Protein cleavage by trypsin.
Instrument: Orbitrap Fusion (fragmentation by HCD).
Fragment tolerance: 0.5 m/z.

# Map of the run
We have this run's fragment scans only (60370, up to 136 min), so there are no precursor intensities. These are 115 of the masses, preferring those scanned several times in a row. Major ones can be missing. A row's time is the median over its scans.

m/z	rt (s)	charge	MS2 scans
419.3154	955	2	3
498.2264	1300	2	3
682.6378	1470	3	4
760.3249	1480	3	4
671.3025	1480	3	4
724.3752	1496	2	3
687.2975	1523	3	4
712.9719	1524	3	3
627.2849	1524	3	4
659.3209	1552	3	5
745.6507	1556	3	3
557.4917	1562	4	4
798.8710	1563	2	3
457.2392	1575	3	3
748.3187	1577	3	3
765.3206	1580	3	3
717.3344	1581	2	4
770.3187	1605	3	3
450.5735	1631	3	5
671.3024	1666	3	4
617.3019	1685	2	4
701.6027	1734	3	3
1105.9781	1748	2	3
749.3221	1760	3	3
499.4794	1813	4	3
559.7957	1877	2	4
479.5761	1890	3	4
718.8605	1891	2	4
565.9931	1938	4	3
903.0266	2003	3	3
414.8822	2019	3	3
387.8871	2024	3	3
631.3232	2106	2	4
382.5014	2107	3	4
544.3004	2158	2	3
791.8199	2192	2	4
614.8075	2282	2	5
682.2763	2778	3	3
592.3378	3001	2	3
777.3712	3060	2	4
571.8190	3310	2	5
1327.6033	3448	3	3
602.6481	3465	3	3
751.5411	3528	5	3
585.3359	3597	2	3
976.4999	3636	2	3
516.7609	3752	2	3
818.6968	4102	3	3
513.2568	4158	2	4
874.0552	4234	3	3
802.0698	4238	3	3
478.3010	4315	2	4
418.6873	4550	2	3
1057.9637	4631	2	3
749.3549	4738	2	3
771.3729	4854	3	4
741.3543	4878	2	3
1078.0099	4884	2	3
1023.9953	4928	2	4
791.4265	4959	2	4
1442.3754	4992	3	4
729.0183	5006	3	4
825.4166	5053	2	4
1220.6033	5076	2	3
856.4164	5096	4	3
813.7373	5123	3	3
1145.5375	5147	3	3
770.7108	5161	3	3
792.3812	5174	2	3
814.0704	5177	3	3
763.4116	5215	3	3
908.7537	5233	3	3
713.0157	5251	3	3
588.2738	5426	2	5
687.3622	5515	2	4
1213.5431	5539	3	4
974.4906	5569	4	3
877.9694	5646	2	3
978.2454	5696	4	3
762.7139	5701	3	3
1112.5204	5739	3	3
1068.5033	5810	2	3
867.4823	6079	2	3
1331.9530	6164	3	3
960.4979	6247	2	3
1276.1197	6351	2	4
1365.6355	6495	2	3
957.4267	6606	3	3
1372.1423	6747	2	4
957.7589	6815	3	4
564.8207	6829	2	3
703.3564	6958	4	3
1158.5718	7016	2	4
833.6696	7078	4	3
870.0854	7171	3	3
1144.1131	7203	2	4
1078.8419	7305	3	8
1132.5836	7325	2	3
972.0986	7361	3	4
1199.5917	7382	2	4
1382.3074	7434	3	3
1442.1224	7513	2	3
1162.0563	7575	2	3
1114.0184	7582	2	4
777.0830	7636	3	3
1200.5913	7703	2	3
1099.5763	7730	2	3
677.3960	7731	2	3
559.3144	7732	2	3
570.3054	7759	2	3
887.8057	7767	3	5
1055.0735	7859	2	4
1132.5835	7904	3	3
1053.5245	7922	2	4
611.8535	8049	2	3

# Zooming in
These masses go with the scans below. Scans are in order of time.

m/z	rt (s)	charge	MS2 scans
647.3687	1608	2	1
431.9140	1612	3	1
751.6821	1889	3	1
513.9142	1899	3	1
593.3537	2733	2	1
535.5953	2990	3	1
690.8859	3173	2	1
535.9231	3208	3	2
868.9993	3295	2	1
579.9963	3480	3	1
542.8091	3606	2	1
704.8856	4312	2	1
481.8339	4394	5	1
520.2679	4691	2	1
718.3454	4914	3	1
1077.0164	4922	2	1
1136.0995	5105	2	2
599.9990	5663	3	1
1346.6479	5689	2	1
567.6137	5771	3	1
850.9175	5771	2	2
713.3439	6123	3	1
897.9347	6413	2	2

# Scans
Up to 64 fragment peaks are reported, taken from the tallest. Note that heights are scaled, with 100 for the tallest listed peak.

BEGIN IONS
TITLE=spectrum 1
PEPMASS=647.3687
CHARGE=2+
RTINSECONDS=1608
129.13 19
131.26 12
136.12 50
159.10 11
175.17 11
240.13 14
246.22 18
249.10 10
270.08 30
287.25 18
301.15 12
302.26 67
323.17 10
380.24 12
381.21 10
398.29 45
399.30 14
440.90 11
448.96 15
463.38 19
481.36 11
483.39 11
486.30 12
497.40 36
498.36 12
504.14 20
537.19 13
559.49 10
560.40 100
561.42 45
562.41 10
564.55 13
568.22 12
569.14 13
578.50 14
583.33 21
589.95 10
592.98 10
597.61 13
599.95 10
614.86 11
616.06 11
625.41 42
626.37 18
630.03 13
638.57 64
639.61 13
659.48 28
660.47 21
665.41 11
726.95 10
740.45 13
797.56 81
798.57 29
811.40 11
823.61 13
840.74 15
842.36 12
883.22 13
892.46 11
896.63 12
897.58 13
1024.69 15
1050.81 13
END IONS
Likeliest peptide: [+27.9949]-LQQVGDKPRPK
Conf.: 0.85
Other possibilities: -
Peak labels:
b2+ 270.08
b3-H2O+ 380.24
b3+ 398.29
b3+ iso1 399.30
y8++ 448.96
y4+ 497.40
y4+ iso1 498.36
y5+ 625.41
y5+ iso1 626.37
precursor-H2O++ 638.57
y6+ 740.45
y7+ 797.56
y7+ iso1 798.57
y8+ 896.63
y9+ 1024.69

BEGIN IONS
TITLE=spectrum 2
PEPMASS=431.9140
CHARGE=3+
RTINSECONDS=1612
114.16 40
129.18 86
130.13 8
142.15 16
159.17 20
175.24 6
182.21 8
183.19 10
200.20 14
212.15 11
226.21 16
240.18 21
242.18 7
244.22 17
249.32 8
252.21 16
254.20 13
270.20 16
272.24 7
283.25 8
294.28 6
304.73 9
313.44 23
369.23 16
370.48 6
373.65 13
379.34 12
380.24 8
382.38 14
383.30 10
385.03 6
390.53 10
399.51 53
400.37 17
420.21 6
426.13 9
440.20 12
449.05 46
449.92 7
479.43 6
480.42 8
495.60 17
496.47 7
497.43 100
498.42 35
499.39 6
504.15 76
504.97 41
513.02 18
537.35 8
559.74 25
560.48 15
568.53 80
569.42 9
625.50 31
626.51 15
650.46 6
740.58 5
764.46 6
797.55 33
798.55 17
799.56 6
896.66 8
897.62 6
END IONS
Same neutral mass as scan 1, at another charge and at about the same time. Recurring here: scan 1's b2+, y4+, y5+, y6+, y7+, y8+ and y8++.
Likeliest peptide: [+27.9949]-LQQVGDKPRPK
Conf.: 0.85
Other possibilities: -
Peak labels:
a1+ 114.16
y1-H2O+ 129.18
b1+ 142.15
y2-H2O+ 226.21
y2+ 244.22
y4++ or b4++ 249.32
b2-H2O+ 252.21
b2+ 270.20
y5++ 313.44
y3-H2O+ 382.38
y10+++ 385.03
b7-H2O++ or y7-H2O++ 390.53
y7++ or b7++ 399.51
y3+ 400.37
precursor-H2O+++ 426.13
y8++ 449.05
y4-NH3+ or b4-NH3+ 480.42
y4+ 497.43
y4+ iso1 498.42
y9++ 513.02
b5-NH3+ 537.35
y5+ 625.50
y5+ iso1 626.51
y6+ 740.58
y7+ 797.55
y7+ iso1 798.55
y8+ 896.66

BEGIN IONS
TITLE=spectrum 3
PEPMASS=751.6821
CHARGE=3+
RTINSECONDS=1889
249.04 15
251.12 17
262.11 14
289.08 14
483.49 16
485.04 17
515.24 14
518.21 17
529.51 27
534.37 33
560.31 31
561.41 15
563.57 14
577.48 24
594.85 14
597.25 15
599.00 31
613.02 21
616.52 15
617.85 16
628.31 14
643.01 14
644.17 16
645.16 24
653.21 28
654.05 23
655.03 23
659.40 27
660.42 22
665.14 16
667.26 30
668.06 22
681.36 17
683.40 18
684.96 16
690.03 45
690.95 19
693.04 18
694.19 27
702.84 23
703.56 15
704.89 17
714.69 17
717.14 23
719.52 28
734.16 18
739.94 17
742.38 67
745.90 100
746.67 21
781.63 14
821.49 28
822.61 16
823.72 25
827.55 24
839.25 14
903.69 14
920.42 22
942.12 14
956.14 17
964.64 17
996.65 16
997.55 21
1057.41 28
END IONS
Likeliest peptide: RVSALNSVHCEHVEDEGESR
Conf.: 0.90
Other possibilities: -
Peak labels:
y2+ 262.11
y9++ 529.51
b10++ 534.37
y5+ 577.48
b11++ 599.00
b13++ 717.14
precursor-H2O+++ 745.90
b14++ 781.63
y7+ 821.49
y7+ iso1 822.61
b8+ 827.55
b15++ 839.25
b16++ 903.69
y8+ or y16++ 920.42
y17++ 956.14
b9+ 964.64
b18++ 996.65
y9+ 1057.41

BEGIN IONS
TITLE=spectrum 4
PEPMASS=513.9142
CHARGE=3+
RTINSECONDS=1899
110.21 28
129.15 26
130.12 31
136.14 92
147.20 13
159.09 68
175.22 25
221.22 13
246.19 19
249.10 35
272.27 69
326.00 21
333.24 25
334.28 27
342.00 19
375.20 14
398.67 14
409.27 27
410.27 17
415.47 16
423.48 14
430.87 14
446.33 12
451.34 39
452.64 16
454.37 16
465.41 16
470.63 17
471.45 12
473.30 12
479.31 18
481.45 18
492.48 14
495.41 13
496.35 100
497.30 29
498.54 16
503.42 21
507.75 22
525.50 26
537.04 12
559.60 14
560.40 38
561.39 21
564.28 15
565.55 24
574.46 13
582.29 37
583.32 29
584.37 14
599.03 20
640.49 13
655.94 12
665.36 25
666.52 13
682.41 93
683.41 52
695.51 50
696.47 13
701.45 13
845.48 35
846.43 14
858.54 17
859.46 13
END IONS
Likeliest peptide: MGHQQLYWSHPR
Conf.: 0.99
Other possibilities: -
Peak labels:
imm H 110.21
imm Y 136.14
imm W 159.09
y1+ 175.22
y2+ 272.27
y3+ 409.27
y6++ 423.48
y10+++ 451.34
y4-NH3+ 479.31
y4+ 496.35
y4+ iso1 497.30
b5-H2O+ 564.28
b5+ 582.29
y5-NH3+ 665.36
y5-NH3+ iso1 666.52
y5+ 682.41
b6+ 695.51
b6+ iso1 696.47
y6+ 845.48
y6+ iso1 846.43
b7+ 858.54

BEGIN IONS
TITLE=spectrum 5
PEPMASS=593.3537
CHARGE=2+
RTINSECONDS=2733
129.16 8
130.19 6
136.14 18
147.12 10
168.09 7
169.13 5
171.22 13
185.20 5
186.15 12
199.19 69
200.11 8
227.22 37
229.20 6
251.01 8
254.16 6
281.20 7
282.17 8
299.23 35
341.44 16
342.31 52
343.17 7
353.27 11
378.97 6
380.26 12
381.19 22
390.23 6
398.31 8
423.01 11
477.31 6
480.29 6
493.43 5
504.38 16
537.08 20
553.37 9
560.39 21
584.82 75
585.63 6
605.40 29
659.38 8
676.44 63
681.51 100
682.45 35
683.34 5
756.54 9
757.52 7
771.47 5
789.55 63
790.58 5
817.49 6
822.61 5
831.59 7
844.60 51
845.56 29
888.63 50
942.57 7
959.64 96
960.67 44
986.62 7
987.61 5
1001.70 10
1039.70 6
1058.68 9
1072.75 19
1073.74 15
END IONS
Likeliest peptide: ILDYPARPLK
Conf.: 0.99
Other possibilities: -
Peak labels:
y1-H2O+ 129.16
imm Y 136.14
y1+ 147.12
a2+ 199.19
b2+ 227.22
y6++ 341.44
b3+ 342.31
y7++ 423.01
a4+ 477.31
y8++ 480.29
y9++ 537.08
precursor-H2O++ 584.82
y6+ 681.51
y6+ iso1 682.45
y7+ 844.60
y7+ iso1 845.56
y8-NH3+ 942.57
y8+ 959.64
y8+ iso1 960.67
b9+ 1039.70
y9+ 1072.75
y9+ iso1 1073.74

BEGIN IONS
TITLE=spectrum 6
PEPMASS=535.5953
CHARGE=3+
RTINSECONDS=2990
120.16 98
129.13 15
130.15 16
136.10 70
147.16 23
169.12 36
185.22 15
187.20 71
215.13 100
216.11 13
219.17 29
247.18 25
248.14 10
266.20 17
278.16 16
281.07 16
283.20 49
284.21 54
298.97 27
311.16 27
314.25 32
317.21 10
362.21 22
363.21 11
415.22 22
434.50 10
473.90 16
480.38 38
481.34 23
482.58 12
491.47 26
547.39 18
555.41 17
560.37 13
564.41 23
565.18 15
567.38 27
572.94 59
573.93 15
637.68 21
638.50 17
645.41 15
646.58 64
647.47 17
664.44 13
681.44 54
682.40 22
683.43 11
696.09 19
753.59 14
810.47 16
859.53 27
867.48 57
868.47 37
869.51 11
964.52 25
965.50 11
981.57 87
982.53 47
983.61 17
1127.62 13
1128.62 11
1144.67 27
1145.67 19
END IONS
Likeliest peptide: VDVFYNGENSPVHK
Conf.: 0.99
Other possibilities: -
Peak labels:
imm F 120.16
y1-H2O+ 129.13
y1-NH3+ 130.15
imm Y 136.10
y1+ 147.16
a2+ 187.20
b2+ 215.13
y2-H2O+ 266.20
y2+ 284.21
b3+ 314.25
y8++ 434.50
y4+ 480.38
y9++ 491.47
y5+ 567.38
y10++ 572.94
y11++ 646.58
y6-NH3+ 664.44
y6+ 681.44
y6+ iso1 682.40
y12++ 696.09
y13++ 753.59
y7+ 810.47
y8+ 867.48
y8+ iso1 868.47
y9-NH3+ 964.52
y9-NH3+ iso1 965.50
y9+ 981.57
y9+ iso1 982.53
y10-NH3+ 1127.62
y10-NH3+ iso1 1128.62
y10+ 1144.67
y10+ iso1 1145.67

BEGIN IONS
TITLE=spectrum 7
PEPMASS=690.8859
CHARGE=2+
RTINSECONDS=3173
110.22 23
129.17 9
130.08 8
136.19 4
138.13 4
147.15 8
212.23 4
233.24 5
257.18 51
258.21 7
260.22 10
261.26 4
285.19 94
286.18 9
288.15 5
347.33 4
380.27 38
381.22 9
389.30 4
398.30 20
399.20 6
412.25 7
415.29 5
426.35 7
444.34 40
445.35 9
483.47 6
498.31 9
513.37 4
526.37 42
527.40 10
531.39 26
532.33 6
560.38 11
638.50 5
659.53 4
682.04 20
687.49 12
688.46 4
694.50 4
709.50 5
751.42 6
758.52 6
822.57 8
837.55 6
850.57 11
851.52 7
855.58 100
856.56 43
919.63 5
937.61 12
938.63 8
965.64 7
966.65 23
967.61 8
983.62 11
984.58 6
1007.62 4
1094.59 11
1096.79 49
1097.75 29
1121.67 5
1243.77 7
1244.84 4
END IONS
Likeliest peptide: HFLQPAGVSPSLK
Conf.: 0.99
Other possibilities: -
Peak labels:
y1-H2O+ 129.17
y1+ 147.15
a2+ 257.18
y2+ 260.22
b2+ 285.19
y3+ 347.33
b3+ 398.30
b3+ iso1 399.20
y4-H2O+ 426.35
y4+ 444.34
y4+ iso1 445.35
a4+ 498.31
y5-H2O+ 513.37
b4+ 526.37
b4+ iso1 527.40
y5+ 531.39
y5+ iso1 532.33
precursor-H2O++ 682.04
y7+ 687.49
y7+ iso1 688.46
b6+ 694.50
b7+ 751.42
y8+ 758.52
a8+ 822.57
y9-H2O+ 837.55
b8+ 850.57
b8+ iso1 851.52
y9+ 855.58
y9+ iso1 856.56
b9-H2O+ 919.63
b9+ 937.61
b9+ iso1 938.63
y10-H2O+ 965.64
y10-NH3+ 966.65
y10-NH3+ iso1 967.61
y10+ 983.62
y10+ iso1 984.58
y11+ 1096.79
y11+ iso1 1097.75
b11+ 1121.67
y12+ 1243.77
y12+ iso1 1244.84

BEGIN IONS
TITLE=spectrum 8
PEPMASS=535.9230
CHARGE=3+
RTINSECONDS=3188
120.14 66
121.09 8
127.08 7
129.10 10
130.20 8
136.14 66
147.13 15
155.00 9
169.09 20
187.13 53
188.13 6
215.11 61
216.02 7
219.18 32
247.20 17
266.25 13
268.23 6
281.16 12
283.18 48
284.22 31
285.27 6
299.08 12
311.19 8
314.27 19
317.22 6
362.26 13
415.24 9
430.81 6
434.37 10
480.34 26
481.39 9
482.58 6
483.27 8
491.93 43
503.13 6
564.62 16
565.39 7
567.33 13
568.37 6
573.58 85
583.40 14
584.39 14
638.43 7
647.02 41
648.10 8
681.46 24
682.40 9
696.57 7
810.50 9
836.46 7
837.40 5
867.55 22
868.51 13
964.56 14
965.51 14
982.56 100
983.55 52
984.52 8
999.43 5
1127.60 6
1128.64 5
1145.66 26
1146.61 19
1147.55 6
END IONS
Relative to scan 6, the neutral mass is about 0.98 Da heavier. The peaks in common include scan 6's y5+, y6+, y7+, y8+, y8++, y9++, y11++ and y12++.
Likeliest peptide: VDVFYN[+0.9840]GENSPVHK
Conf.: 0.95
Other possibilities: -
Peak labels:
imm F 120.14
y1-H2O+ 129.10
imm Y 136.14
y1+ 147.13
a2+ 187.13
b2+ 215.11
y2-H2O+ 266.25
y2+ 284.22
b3+ 314.27
y8++ 434.37
y4+ 480.34
y4+ iso1 481.39
y9++ 491.93
y13+++ 503.13
y5+ 567.33
y5+ iso1 568.37
y10++ 573.58
y11++ 647.02
y6+ 681.46
y6+ iso1 682.40
y12++ 696.57
y7+ 810.50
y8+ 867.55
y8+ iso1 868.51
y9-H2O+ 964.56
y9-NH3+ 965.51
y9+ 982.56
y9+ iso1 983.55
y10-H2O+ 1127.60
y10-H2O+ iso1 1128.64
y10+ 1145.66
y10+ iso1 1146.61

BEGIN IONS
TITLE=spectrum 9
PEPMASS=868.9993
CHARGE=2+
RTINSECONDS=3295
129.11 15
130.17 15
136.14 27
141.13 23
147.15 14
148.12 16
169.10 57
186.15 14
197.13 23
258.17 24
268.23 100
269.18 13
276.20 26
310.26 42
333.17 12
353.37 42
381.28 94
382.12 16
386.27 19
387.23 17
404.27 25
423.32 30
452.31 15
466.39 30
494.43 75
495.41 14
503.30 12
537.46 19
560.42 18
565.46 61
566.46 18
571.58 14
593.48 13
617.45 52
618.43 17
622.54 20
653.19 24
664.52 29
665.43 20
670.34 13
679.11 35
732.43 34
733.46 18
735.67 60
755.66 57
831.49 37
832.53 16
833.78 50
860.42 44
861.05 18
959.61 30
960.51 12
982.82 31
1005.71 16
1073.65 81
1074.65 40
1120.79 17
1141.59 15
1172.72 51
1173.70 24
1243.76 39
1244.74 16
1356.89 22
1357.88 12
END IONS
Likeliest peptide: APVILAVNKVDNVQEK
Conf.: 0.99
Other possibilities: -
Peak labels:
y1-H2O+ 129.11
a2+ 141.13
y1+ 147.15
b2+ 169.10
y2-H2O+ 258.17
b3+ 268.23
y2+ 276.20
a4+ 353.37
b4+ 381.28
b4+ iso1 382.12
y3-H2O+ 386.27
y3+ 404.27
a5+ 466.39
b5+ 494.43
b5+ iso1 495.41
y4+ 503.30
a6+ or y9++ 537.46
b6+ 565.46
b6+ iso1 566.46
y5+ 617.45
y5+ iso1 618.43
y11++ 622.54
b7+ 664.52
y12++ 679.11
y6+ 732.43
y6+ iso1 733.46
y13++ 735.67
y7+ 831.49
y7+ iso1 832.53
y15++ 833.78
precursor-H2O++ 860.42
y8+ 959.61
y8+ iso1 960.51
b10+ 1005.71
y9+ 1073.65
y9+ iso1 1074.65
b11+ 1120.79
y10+ 1172.72
y10+ iso1 1173.70
y11+ 1243.76
y11+ iso1 1244.74
y12+ 1356.89
y12+ iso1 1357.88

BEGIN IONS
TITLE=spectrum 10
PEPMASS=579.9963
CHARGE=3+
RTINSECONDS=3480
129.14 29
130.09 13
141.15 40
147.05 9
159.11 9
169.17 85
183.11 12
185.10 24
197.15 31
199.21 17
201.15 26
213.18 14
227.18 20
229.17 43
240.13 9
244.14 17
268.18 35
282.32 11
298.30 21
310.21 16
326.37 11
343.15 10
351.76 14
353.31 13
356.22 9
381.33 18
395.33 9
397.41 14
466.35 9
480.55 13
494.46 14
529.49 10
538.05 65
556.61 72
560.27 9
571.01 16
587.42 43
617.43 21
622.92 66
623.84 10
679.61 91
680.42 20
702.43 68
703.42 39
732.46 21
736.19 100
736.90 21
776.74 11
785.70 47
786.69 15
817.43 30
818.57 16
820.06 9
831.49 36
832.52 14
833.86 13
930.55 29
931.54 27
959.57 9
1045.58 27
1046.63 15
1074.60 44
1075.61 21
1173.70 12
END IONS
Against scan 9, this peptide measures about 0.98 Da heavier. Shared peaks include scan 9's b4+, b5+, y1+, y5+, y6+, y7+, y8+ and y11++.
Likeliest peptide: APVILAVN[+0.9840]KVDNVQEK
Conf.: 0.98
Other possibilities: -
Peak labels:
y1-H2O+ 129.14
a2+ 141.15
y1+ 147.05
b2+ 169.17
a3+ 240.13
b3+ 268.18
b4+ 381.33
a5+ 466.35
y8++ 480.55
b5+ 494.46
y9++ 538.05
y15+++ 556.61
y10++ 587.42
y5+ 617.43
y11++ 622.92
y12++ 679.61
y6+ 732.46
y13++ 736.19
y14++ 785.70
y7+ 831.49
y7+ iso1 832.52
y8+ 959.57
y9+ 1074.60
y9+ iso1 1075.61
y10+ 1173.70

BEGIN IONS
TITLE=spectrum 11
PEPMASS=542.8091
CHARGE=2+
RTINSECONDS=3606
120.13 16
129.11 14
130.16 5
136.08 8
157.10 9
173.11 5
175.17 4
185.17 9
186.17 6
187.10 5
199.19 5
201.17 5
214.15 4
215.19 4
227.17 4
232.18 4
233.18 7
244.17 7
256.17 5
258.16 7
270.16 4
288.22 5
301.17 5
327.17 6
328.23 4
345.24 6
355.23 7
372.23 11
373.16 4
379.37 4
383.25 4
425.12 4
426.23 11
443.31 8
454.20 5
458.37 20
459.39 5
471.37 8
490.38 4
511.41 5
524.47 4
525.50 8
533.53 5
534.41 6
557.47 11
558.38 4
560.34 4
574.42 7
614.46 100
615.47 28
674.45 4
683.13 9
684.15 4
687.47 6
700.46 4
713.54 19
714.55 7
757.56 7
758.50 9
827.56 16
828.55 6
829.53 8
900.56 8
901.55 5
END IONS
Likeliest peptide: AGENVGVLLRG
Conf.: 0.99
Other possibilities: -
Peak labels:
b2+ 129.11
y2-H2O+ 214.15
y2+ 232.18
b3+ 258.16
y3+ 345.24
b4-NH3+ 355.23
b4+ 372.23
b4+ iso1 373.16
a5+ 443.31
b5-NH3+ 454.20
y4+ 458.37
y4+ iso1 459.39
b5+ 471.37
y5+ 557.47
y5+ iso1 558.38
y6+ 614.46
y6+ iso1 615.47
y7+ 713.54
y7+ iso1 714.55
y8+ 827.56
y8+ iso1 828.55

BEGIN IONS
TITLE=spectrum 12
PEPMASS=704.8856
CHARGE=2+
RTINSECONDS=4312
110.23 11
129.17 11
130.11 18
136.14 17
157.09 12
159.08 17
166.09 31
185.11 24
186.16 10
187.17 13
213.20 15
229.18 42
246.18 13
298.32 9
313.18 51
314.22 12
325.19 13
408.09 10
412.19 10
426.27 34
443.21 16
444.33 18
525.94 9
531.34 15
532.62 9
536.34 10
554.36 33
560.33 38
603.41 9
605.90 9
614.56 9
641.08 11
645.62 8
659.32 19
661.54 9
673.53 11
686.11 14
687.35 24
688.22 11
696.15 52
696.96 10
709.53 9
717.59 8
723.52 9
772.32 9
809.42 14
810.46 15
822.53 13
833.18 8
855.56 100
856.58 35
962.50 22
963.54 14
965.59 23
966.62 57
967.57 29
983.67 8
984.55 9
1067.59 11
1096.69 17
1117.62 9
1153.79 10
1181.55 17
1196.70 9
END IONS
Relative to scan 7, this peptide measures about 28.00 Da heavier. Recurring here: that scan's y4+, y5+, y7+, y9+, y10+ and y11+. Moved by the same mass: that scan's b2+ to 313.18, b3+ to 426.27, b4+ to 554.36.
Likeliest peptide: [+27.9949]-HFLQPAGVSPSLK
Conf.: 0.85
Other possibilities: -
Peak labels:
imm H 110.23
y1-H2O+ 129.17
y1-NH3+ 130.11
b1+ 166.09
b2+ 313.18
b3+ 426.27
y4+ 444.33
y5+ 531.34
b4-H2O+ 536.34
b4+ 554.36
y7+ 687.35
y7+ iso1 688.22
precursor-H2O++ 696.15
y9+ 855.56
y9+ iso1 856.58
b9+ or y10-H2O+ 965.59
y10-NH3+ 966.62
y10-NH3+ iso1 967.57
y10+ 983.67
y11+ 1096.69

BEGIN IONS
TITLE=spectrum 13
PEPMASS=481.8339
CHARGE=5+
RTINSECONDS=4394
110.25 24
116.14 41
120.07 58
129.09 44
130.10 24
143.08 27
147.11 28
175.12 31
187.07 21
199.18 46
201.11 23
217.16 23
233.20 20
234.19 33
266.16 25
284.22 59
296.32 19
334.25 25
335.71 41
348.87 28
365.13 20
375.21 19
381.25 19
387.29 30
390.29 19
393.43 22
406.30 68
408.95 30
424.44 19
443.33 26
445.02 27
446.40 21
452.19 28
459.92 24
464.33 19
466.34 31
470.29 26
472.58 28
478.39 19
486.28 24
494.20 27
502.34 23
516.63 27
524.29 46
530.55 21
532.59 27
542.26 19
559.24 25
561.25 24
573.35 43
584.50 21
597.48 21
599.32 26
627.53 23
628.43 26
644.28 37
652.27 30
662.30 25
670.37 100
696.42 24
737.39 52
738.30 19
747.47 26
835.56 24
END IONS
Likeliest peptide: STVGHDLNLDVCSKCHPFFTGK
Conf.: 0.90
Other possibilities: -
Peak labels:
imm H 110.25
imm F 120.07
y1-H2O+ 129.09
y1+ 147.11
y2-NH3+ 187.07
y6++ 348.87
y4+ 452.19
precursor-H2O^5 478.39
y5+ 599.32
y6+ 696.42

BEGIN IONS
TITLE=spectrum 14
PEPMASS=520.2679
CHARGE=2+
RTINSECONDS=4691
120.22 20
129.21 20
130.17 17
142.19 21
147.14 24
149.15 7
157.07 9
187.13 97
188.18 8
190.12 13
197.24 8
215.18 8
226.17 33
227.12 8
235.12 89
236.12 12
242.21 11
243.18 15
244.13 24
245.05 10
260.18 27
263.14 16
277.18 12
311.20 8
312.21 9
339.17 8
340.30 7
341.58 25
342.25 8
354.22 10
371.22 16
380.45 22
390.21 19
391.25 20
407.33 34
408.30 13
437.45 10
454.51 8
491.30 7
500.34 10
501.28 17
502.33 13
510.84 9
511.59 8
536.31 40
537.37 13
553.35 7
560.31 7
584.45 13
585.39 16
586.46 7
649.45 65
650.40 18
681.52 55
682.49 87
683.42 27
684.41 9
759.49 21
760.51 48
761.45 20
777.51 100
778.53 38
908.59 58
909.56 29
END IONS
Likeliest peptide: MMQIEFIK
Conf.: 0.99
Other possibilities: -
Peak labels:
imm F 120.22
y1-H2O+ 129.21
y1+ 147.14
a2+ 235.12
y2-H2O+ 242.21
y2-NH3+ 243.18
y2+ 260.18
b2+ 263.14
b3+ 391.25
y3+ 407.33
y3+ iso1 408.30
y4+ 536.31
y4+ iso1 537.37
y5+ 649.45
y5+ iso1 650.40
y6-H2O+ 759.49
y6-NH3+ 760.51
y6-NH3+ iso1 761.45
y6+ 777.51
y6+ iso1 778.53
y7+ 908.59
y7+ iso1 909.56

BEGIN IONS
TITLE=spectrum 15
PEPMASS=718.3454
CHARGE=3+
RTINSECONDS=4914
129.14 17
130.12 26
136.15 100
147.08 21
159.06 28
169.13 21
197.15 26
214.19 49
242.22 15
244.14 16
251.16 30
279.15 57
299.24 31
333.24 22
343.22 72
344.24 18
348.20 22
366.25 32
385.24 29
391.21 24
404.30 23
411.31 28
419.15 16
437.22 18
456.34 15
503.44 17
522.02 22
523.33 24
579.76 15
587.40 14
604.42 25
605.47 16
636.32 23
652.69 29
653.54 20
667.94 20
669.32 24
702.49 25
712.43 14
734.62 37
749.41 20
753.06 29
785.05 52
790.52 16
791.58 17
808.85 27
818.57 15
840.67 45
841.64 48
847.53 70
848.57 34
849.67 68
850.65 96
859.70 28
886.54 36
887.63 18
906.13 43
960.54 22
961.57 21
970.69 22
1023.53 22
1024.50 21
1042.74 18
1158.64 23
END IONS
Likeliest peptide: VNEIETYM[+15.9949]DGVHLICTTAK
Conf.: 0.90
Other possibilities: -
Peak labels:
y1-H2O+ 129.14
y1-NH3+ 130.12
imm Y 136.15
y1+ 147.08
b2-NH3+ 197.15
b2+ 214.19
b3+ 343.22
b4+ 456.34
y10++ 522.02
y5+ 523.33
y11++ 579.76
y6+ 636.32
b6-NH3+ 669.32
precursor-H2O+++ 712.43
y13++ 734.62
y7+ 749.41
y14++ 785.05
y15++ 849.67
y8+ 886.54
y8+ iso1 887.63
y16++ 906.13
y17++ 970.69
y10+ 1042.74

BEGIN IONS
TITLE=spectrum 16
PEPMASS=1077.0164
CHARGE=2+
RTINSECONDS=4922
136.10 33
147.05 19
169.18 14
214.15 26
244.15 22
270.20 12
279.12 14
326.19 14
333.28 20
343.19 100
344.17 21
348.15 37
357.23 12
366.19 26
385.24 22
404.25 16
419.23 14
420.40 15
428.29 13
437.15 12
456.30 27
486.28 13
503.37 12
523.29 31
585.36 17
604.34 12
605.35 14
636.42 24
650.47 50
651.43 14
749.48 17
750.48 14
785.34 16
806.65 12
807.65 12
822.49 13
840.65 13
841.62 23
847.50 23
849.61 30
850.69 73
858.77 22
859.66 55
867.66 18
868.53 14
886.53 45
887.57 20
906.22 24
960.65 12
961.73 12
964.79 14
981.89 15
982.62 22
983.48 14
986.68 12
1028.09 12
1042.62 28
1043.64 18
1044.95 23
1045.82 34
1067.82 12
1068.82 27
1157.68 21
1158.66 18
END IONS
Same neutral mass as scan 15, at another charge and at about the same time. Recurring here: scan 15's y1+, y5+, y6+, y7+, y8+, y10+, y15++ and y16++.
Likeliest peptide: VNEIETYM[+15.9949]DGVHLICTTAK
Conf.: 0.90
Other possibilities: -
Peak labels:
imm Y 136.10
y1+ 147.05
b2+ 214.15
b3-NH3+ 326.19
b3+ 343.19
y4+ 420.40
a4+ 428.29
b4+ 456.30
y5+ 523.29
b5+ 585.36
y6+ 636.42
y7+ 749.48
y15++ 849.61
y8+ 886.53
y8+ iso1 887.57
y16++ 906.22
y10+ 1042.62
y10+ iso1 1043.64
y11+ 1157.68
y11+ iso1 1158.66

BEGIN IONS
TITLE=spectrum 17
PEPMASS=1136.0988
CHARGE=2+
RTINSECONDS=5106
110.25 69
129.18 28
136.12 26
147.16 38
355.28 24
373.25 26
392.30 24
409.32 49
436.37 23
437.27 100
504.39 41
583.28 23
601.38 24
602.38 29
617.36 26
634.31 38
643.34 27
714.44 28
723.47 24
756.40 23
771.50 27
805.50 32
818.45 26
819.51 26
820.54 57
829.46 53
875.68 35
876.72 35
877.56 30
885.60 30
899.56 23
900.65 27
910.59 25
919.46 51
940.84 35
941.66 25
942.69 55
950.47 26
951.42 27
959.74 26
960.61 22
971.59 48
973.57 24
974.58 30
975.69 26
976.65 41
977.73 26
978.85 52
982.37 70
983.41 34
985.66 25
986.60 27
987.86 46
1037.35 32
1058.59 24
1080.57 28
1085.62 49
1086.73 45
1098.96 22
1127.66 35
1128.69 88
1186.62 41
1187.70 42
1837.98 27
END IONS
Likeliest peptide: LSTAVELGKWPDGVALTEEQK
Conf.: 0.99
Other possibilities: -
Peak labels:
y1-H2O+ 129.18
y1+ 147.16
b4-H2O+ 355.28
b4+ 373.25
b6-H2O+ 583.28
b6+ 601.38
y5-NH3+ 617.36
y5+ 634.31
b7+ 714.44
b8+ 771.50
y7+ 818.45
b9+ 899.56
y16++ 900.65
y17++ 950.47
y9+ 974.58
y18++ 985.66
b10+ 1085.62
y11+ 1186.62

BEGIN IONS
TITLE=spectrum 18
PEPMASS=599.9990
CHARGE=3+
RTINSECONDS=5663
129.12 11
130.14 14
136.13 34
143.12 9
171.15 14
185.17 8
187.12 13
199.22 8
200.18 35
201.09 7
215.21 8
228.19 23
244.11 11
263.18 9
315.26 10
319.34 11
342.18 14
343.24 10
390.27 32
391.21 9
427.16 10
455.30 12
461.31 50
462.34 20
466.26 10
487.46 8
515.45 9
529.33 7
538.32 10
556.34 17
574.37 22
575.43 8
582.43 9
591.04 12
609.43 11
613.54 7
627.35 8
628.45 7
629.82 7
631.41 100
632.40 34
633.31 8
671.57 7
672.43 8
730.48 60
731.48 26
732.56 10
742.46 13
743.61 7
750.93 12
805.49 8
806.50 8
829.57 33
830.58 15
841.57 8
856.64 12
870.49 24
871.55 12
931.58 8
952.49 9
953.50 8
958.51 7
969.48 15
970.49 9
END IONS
Likeliest peptide: NINLTAQDVVVGIAASGR
Conf.: 0.99
Other possibilities: -
Peak labels:
a2+ 200.18
y2-NH3+ 215.21
b2+ 228.19
y3+ 319.34
b3+ 342.18
y4+ 390.27
y4+ iso1 391.21
b4+ 455.30
y5+ 461.31
y5+ iso1 462.34
b5-H2O+ 538.32
b5+ 556.34
y6+ 574.37
y6+ iso1 575.43
b6-H2O+ 609.43
b6+ 627.35
y7+ 631.41
y7+ iso1 632.40
y14++ 672.43
y8+ 730.48
y8+ iso1 731.48
y9+ 829.57
y9+ iso1 830.58
b8+ 870.49
b8+ iso1 871.55
b9+ 969.48
b9+ iso1 970.49

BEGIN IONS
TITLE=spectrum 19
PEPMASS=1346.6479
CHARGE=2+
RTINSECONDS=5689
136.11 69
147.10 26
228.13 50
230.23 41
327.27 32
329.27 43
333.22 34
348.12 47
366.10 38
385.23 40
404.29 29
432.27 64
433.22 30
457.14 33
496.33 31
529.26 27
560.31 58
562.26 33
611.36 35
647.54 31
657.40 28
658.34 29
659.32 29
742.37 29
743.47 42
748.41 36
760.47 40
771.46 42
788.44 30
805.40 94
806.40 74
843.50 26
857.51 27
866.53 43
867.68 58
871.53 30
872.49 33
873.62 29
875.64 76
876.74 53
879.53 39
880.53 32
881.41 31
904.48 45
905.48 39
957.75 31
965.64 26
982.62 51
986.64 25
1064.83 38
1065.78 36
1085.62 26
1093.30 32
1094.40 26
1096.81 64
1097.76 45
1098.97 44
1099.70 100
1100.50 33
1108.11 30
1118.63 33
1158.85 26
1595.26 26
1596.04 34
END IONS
Likeliest peptide: no peptide assigned

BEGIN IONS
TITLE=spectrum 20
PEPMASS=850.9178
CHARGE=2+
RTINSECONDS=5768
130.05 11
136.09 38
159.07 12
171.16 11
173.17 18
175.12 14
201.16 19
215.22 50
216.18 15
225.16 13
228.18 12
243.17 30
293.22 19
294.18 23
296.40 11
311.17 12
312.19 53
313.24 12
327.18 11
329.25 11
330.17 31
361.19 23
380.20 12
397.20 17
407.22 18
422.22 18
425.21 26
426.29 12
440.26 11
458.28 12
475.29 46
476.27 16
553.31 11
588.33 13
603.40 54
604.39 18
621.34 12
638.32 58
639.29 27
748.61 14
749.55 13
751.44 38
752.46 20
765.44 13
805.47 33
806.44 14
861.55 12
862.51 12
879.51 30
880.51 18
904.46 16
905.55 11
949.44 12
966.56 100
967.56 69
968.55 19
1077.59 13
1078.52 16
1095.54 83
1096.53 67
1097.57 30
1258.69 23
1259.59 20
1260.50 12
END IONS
Likeliest peptide: ELSLYESQLYNWR
Conf.: 0.99
Other possibilities: -
Peak labels:
imm Y 136.09
imm W 159.07
y1+ 175.12
a2+ 215.22
b2-H2O+ 225.16
b2+ 243.17
b3-H2O+ 312.19
b3+ 330.17
y2+ 361.19
b4-H2O+ 425.21
y6++ 440.26
y3-NH3+ 458.28
y3+ 475.29
y3+ iso1 476.27
b5-H2O+ 588.33
y4-NH3+ 621.34
y4+ 638.32
y4+ iso1 639.29
y5+ 751.44
y5+ iso1 752.46
y6+ 879.51
y6+ iso1 880.51
y7-NH3+ 949.44
y7+ 966.56
y7+ iso1 967.56
y8-H2O+ 1077.59
y8-NH3+ 1078.52
y8+ 1095.54
y8+ iso1 1096.53
y9+ 1258.69
y9+ iso1 1259.59

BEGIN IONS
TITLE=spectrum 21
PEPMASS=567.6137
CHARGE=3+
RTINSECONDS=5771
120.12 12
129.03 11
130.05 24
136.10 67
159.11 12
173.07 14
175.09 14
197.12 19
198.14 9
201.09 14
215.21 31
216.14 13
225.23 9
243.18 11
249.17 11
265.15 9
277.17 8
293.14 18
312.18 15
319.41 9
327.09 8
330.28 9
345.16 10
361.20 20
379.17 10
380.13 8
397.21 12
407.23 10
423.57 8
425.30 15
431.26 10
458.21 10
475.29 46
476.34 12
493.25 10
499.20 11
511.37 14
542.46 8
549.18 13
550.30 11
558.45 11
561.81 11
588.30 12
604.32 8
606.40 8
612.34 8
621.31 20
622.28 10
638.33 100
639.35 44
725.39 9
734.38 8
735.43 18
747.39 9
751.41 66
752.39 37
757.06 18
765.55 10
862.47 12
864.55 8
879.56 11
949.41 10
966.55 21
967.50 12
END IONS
Same neutral mass as scan 20, in a different charge state and at about the same time. Recurring here: scan 20's b3+, y1+, y2+, y3+, y4+, y5+, y6+ and y7+.
Likeliest peptide: ELSLYESQLYNWR
Conf.: 0.99
Other possibilities: -
Peak labels:
imm Y 136.10
imm W 159.11
y1+ 175.09
a2+ 215.21
b2+ 243.18
b3-H2O+ 312.18
b3+ 330.28
y2+ 361.20
b4-H2O+ 425.30
y3-NH3+ 458.21
y3+ 475.29
y3+ iso1 476.34
precursor-H2O+++ 561.81
b5-H2O+ 588.30
b5+ 606.40
y4+ 638.33
y4+ iso1 639.35
y5-NH3+ 734.38
b6+ 735.43
y5+ 751.41
y5+ iso1 752.39
y6-NH3+ 862.47
y6+ 879.56
y7+ 966.55
y7+ iso1 967.50

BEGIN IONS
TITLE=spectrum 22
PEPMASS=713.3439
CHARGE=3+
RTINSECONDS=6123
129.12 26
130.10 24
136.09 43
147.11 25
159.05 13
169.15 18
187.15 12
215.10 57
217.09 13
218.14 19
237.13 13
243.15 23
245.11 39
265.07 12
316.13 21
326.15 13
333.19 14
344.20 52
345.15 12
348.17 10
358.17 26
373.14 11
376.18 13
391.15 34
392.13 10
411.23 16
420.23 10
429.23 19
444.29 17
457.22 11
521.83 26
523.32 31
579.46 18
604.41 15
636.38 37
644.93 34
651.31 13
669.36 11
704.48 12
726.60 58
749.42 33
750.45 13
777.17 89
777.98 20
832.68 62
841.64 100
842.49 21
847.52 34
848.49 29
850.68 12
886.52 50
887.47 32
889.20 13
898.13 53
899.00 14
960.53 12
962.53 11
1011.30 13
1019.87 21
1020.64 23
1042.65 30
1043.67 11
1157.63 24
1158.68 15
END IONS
Relative to scan 15, the neutral mass is about 15.00 Da lighter. Recurring here: scan 15's y1+, y5+, y6+, y7+, y8+, y10+, y10++ and y11++. Shifted by that mass, divided by the ion's charge: scan 15's y14++ to 777.17, y16++ to 898.13.
Likeliest peptide: VN[+0.9840]EIETYMDGVHLICTTAK
Conf.: 0.90
Other possibilities: -
Peak labels:
y1-H2O+ 129.12
imm Y 136.09
y1+ 147.11
a2+ 187.15
b2+ 215.10
y2+ 218.14
a3+ 316.13
b3-H2O+ 326.15
b3+ 344.20
y4+ 420.23
a4+ 429.23
b4+ 457.22
y10++ 521.83
y5+ 523.32
y11++ 579.46
y6+ 636.38
y12++ 644.93
b6-H2O+ 669.36
y13++ 726.60
y7+ 749.42
y7+ iso1 750.45
y14++ 777.17
y15++ 841.64
y8+ 886.52
y8+ iso1 887.47
y16++ 898.13
y17++ 962.53
y18++ 1019.87
y10+ 1042.65
y10+ iso1 1043.67
y11+ 1157.63
y11+ iso1 1158.68

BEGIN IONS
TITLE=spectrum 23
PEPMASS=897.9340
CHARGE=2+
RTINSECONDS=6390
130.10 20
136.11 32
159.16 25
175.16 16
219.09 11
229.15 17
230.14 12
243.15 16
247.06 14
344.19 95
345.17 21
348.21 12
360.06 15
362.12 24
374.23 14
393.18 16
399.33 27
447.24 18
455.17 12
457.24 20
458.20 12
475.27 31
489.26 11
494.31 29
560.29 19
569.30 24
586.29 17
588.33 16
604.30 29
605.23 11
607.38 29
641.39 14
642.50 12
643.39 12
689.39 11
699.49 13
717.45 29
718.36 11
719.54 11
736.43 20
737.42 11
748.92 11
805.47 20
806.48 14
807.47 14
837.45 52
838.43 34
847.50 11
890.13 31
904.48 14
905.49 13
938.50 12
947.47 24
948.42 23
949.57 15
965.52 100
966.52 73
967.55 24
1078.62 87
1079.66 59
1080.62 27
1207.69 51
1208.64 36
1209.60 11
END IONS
Likeliest peptide: LDDMLEIQTEITSMR
Conf.: 0.99
Other possibilities: -
Peak labels:
y1+ 175.16
b2+ 229.15
b3+ 344.19
y3+ 393.18
a4+ 447.24
b4-H2O+ 457.24
b4+ 475.27
y4+ 494.31
a5+ 560.29
b5+ 588.33
y5+ 607.38
a6+ 689.39
b6+ 717.45
b6+ iso1 718.36
y6+ 736.43
y6+ iso1 737.42
y7+ 837.45
y7+ iso1 838.43
y8+ 965.52
y8+ iso1 966.52
y9+ 1078.62
y9+ iso1 1079.66
y10+ 1207.69
y10+ iso1 1208.64

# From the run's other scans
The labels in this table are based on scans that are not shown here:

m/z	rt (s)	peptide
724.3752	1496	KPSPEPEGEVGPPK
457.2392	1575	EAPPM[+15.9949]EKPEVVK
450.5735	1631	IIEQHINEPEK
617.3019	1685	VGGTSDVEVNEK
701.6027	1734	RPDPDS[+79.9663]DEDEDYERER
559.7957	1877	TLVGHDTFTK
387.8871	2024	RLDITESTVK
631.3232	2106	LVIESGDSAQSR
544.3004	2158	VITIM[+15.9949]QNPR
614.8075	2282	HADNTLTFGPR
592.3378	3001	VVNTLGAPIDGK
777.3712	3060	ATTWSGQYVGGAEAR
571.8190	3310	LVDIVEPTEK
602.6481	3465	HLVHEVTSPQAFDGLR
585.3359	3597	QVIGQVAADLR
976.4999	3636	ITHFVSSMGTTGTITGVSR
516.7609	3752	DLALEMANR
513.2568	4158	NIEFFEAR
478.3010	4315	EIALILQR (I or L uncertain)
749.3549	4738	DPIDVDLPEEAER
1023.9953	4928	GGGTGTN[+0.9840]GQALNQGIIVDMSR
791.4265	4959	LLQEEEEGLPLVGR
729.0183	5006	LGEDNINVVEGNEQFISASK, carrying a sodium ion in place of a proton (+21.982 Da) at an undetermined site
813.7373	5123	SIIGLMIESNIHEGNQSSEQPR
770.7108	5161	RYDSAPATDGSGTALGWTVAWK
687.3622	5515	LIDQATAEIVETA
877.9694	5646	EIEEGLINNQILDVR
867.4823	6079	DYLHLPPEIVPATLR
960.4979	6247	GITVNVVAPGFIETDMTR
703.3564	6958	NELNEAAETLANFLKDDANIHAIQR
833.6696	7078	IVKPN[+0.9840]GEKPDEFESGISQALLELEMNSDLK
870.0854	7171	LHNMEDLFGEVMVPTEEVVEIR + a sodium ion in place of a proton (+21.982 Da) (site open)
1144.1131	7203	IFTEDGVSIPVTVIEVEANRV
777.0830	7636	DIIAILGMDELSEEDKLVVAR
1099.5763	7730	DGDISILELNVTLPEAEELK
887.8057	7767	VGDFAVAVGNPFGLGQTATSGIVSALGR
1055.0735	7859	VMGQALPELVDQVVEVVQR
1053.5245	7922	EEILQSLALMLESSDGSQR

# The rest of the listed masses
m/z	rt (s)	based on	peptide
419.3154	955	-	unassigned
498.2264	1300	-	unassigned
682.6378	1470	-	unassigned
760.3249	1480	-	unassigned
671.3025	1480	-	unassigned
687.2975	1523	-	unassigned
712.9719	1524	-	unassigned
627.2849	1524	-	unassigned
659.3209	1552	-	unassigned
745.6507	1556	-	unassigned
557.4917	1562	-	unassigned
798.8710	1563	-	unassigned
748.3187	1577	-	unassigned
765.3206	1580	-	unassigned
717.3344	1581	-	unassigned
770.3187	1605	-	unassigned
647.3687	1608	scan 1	[+27.9949]-LQQVGDKPRPK
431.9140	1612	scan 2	[+27.9949]-LQQVGDKPRPK
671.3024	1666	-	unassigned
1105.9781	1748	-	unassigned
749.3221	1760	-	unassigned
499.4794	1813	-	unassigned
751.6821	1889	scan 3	RVSALNSVHCEHVEDEGESR
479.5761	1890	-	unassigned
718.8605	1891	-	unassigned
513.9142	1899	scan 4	MGHQQLYWSHPR
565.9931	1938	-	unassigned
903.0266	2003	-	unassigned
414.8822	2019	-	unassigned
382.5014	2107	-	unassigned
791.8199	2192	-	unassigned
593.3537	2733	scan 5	ILDYPARPLK
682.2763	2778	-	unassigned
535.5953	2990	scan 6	VDVFYNGENSPVHK
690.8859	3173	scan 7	HFLQPAGVSPSLK
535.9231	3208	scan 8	VDVFYN[+0.9840]GENSPVHK
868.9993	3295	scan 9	APVILAVNKVDNVQEK
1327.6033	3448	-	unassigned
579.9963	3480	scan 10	APVILAVN[+0.9840]KVDNVQEK
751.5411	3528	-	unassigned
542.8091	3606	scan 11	AGENVGVLLRG
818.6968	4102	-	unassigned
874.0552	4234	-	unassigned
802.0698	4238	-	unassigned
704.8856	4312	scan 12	[+27.9949]-HFLQPAGVSPSLK
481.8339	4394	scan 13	STVGHDLNLDVCSKCHPFFTGK
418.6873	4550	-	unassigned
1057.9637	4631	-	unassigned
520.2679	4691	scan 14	MMQIEFIK
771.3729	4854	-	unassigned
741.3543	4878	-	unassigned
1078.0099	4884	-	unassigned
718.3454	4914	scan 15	VNEIETYM[+15.9949]DGVHLICTTAK
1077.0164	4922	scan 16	VNEIETYM[+15.9949]DGVHLICTTAK
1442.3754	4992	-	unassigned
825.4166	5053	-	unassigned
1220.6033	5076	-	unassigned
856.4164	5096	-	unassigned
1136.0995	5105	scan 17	LSTAVELGKWPDGVALTEEQK
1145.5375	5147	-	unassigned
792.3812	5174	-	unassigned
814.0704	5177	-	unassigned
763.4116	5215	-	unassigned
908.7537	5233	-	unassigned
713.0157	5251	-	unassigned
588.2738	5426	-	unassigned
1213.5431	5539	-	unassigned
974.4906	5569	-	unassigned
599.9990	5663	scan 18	NINLTAQDVVVGIAASGR
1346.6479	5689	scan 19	unassigned
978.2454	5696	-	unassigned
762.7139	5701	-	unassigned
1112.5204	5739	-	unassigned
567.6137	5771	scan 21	ELSLYESQLYNWR
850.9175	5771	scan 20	ELSLYESQLYNWR
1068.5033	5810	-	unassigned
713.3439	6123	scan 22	VN[+0.9840]EIETYMDGVHLICTTAK
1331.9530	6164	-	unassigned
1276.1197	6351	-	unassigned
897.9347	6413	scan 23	LDDMLEIQTEITSMR
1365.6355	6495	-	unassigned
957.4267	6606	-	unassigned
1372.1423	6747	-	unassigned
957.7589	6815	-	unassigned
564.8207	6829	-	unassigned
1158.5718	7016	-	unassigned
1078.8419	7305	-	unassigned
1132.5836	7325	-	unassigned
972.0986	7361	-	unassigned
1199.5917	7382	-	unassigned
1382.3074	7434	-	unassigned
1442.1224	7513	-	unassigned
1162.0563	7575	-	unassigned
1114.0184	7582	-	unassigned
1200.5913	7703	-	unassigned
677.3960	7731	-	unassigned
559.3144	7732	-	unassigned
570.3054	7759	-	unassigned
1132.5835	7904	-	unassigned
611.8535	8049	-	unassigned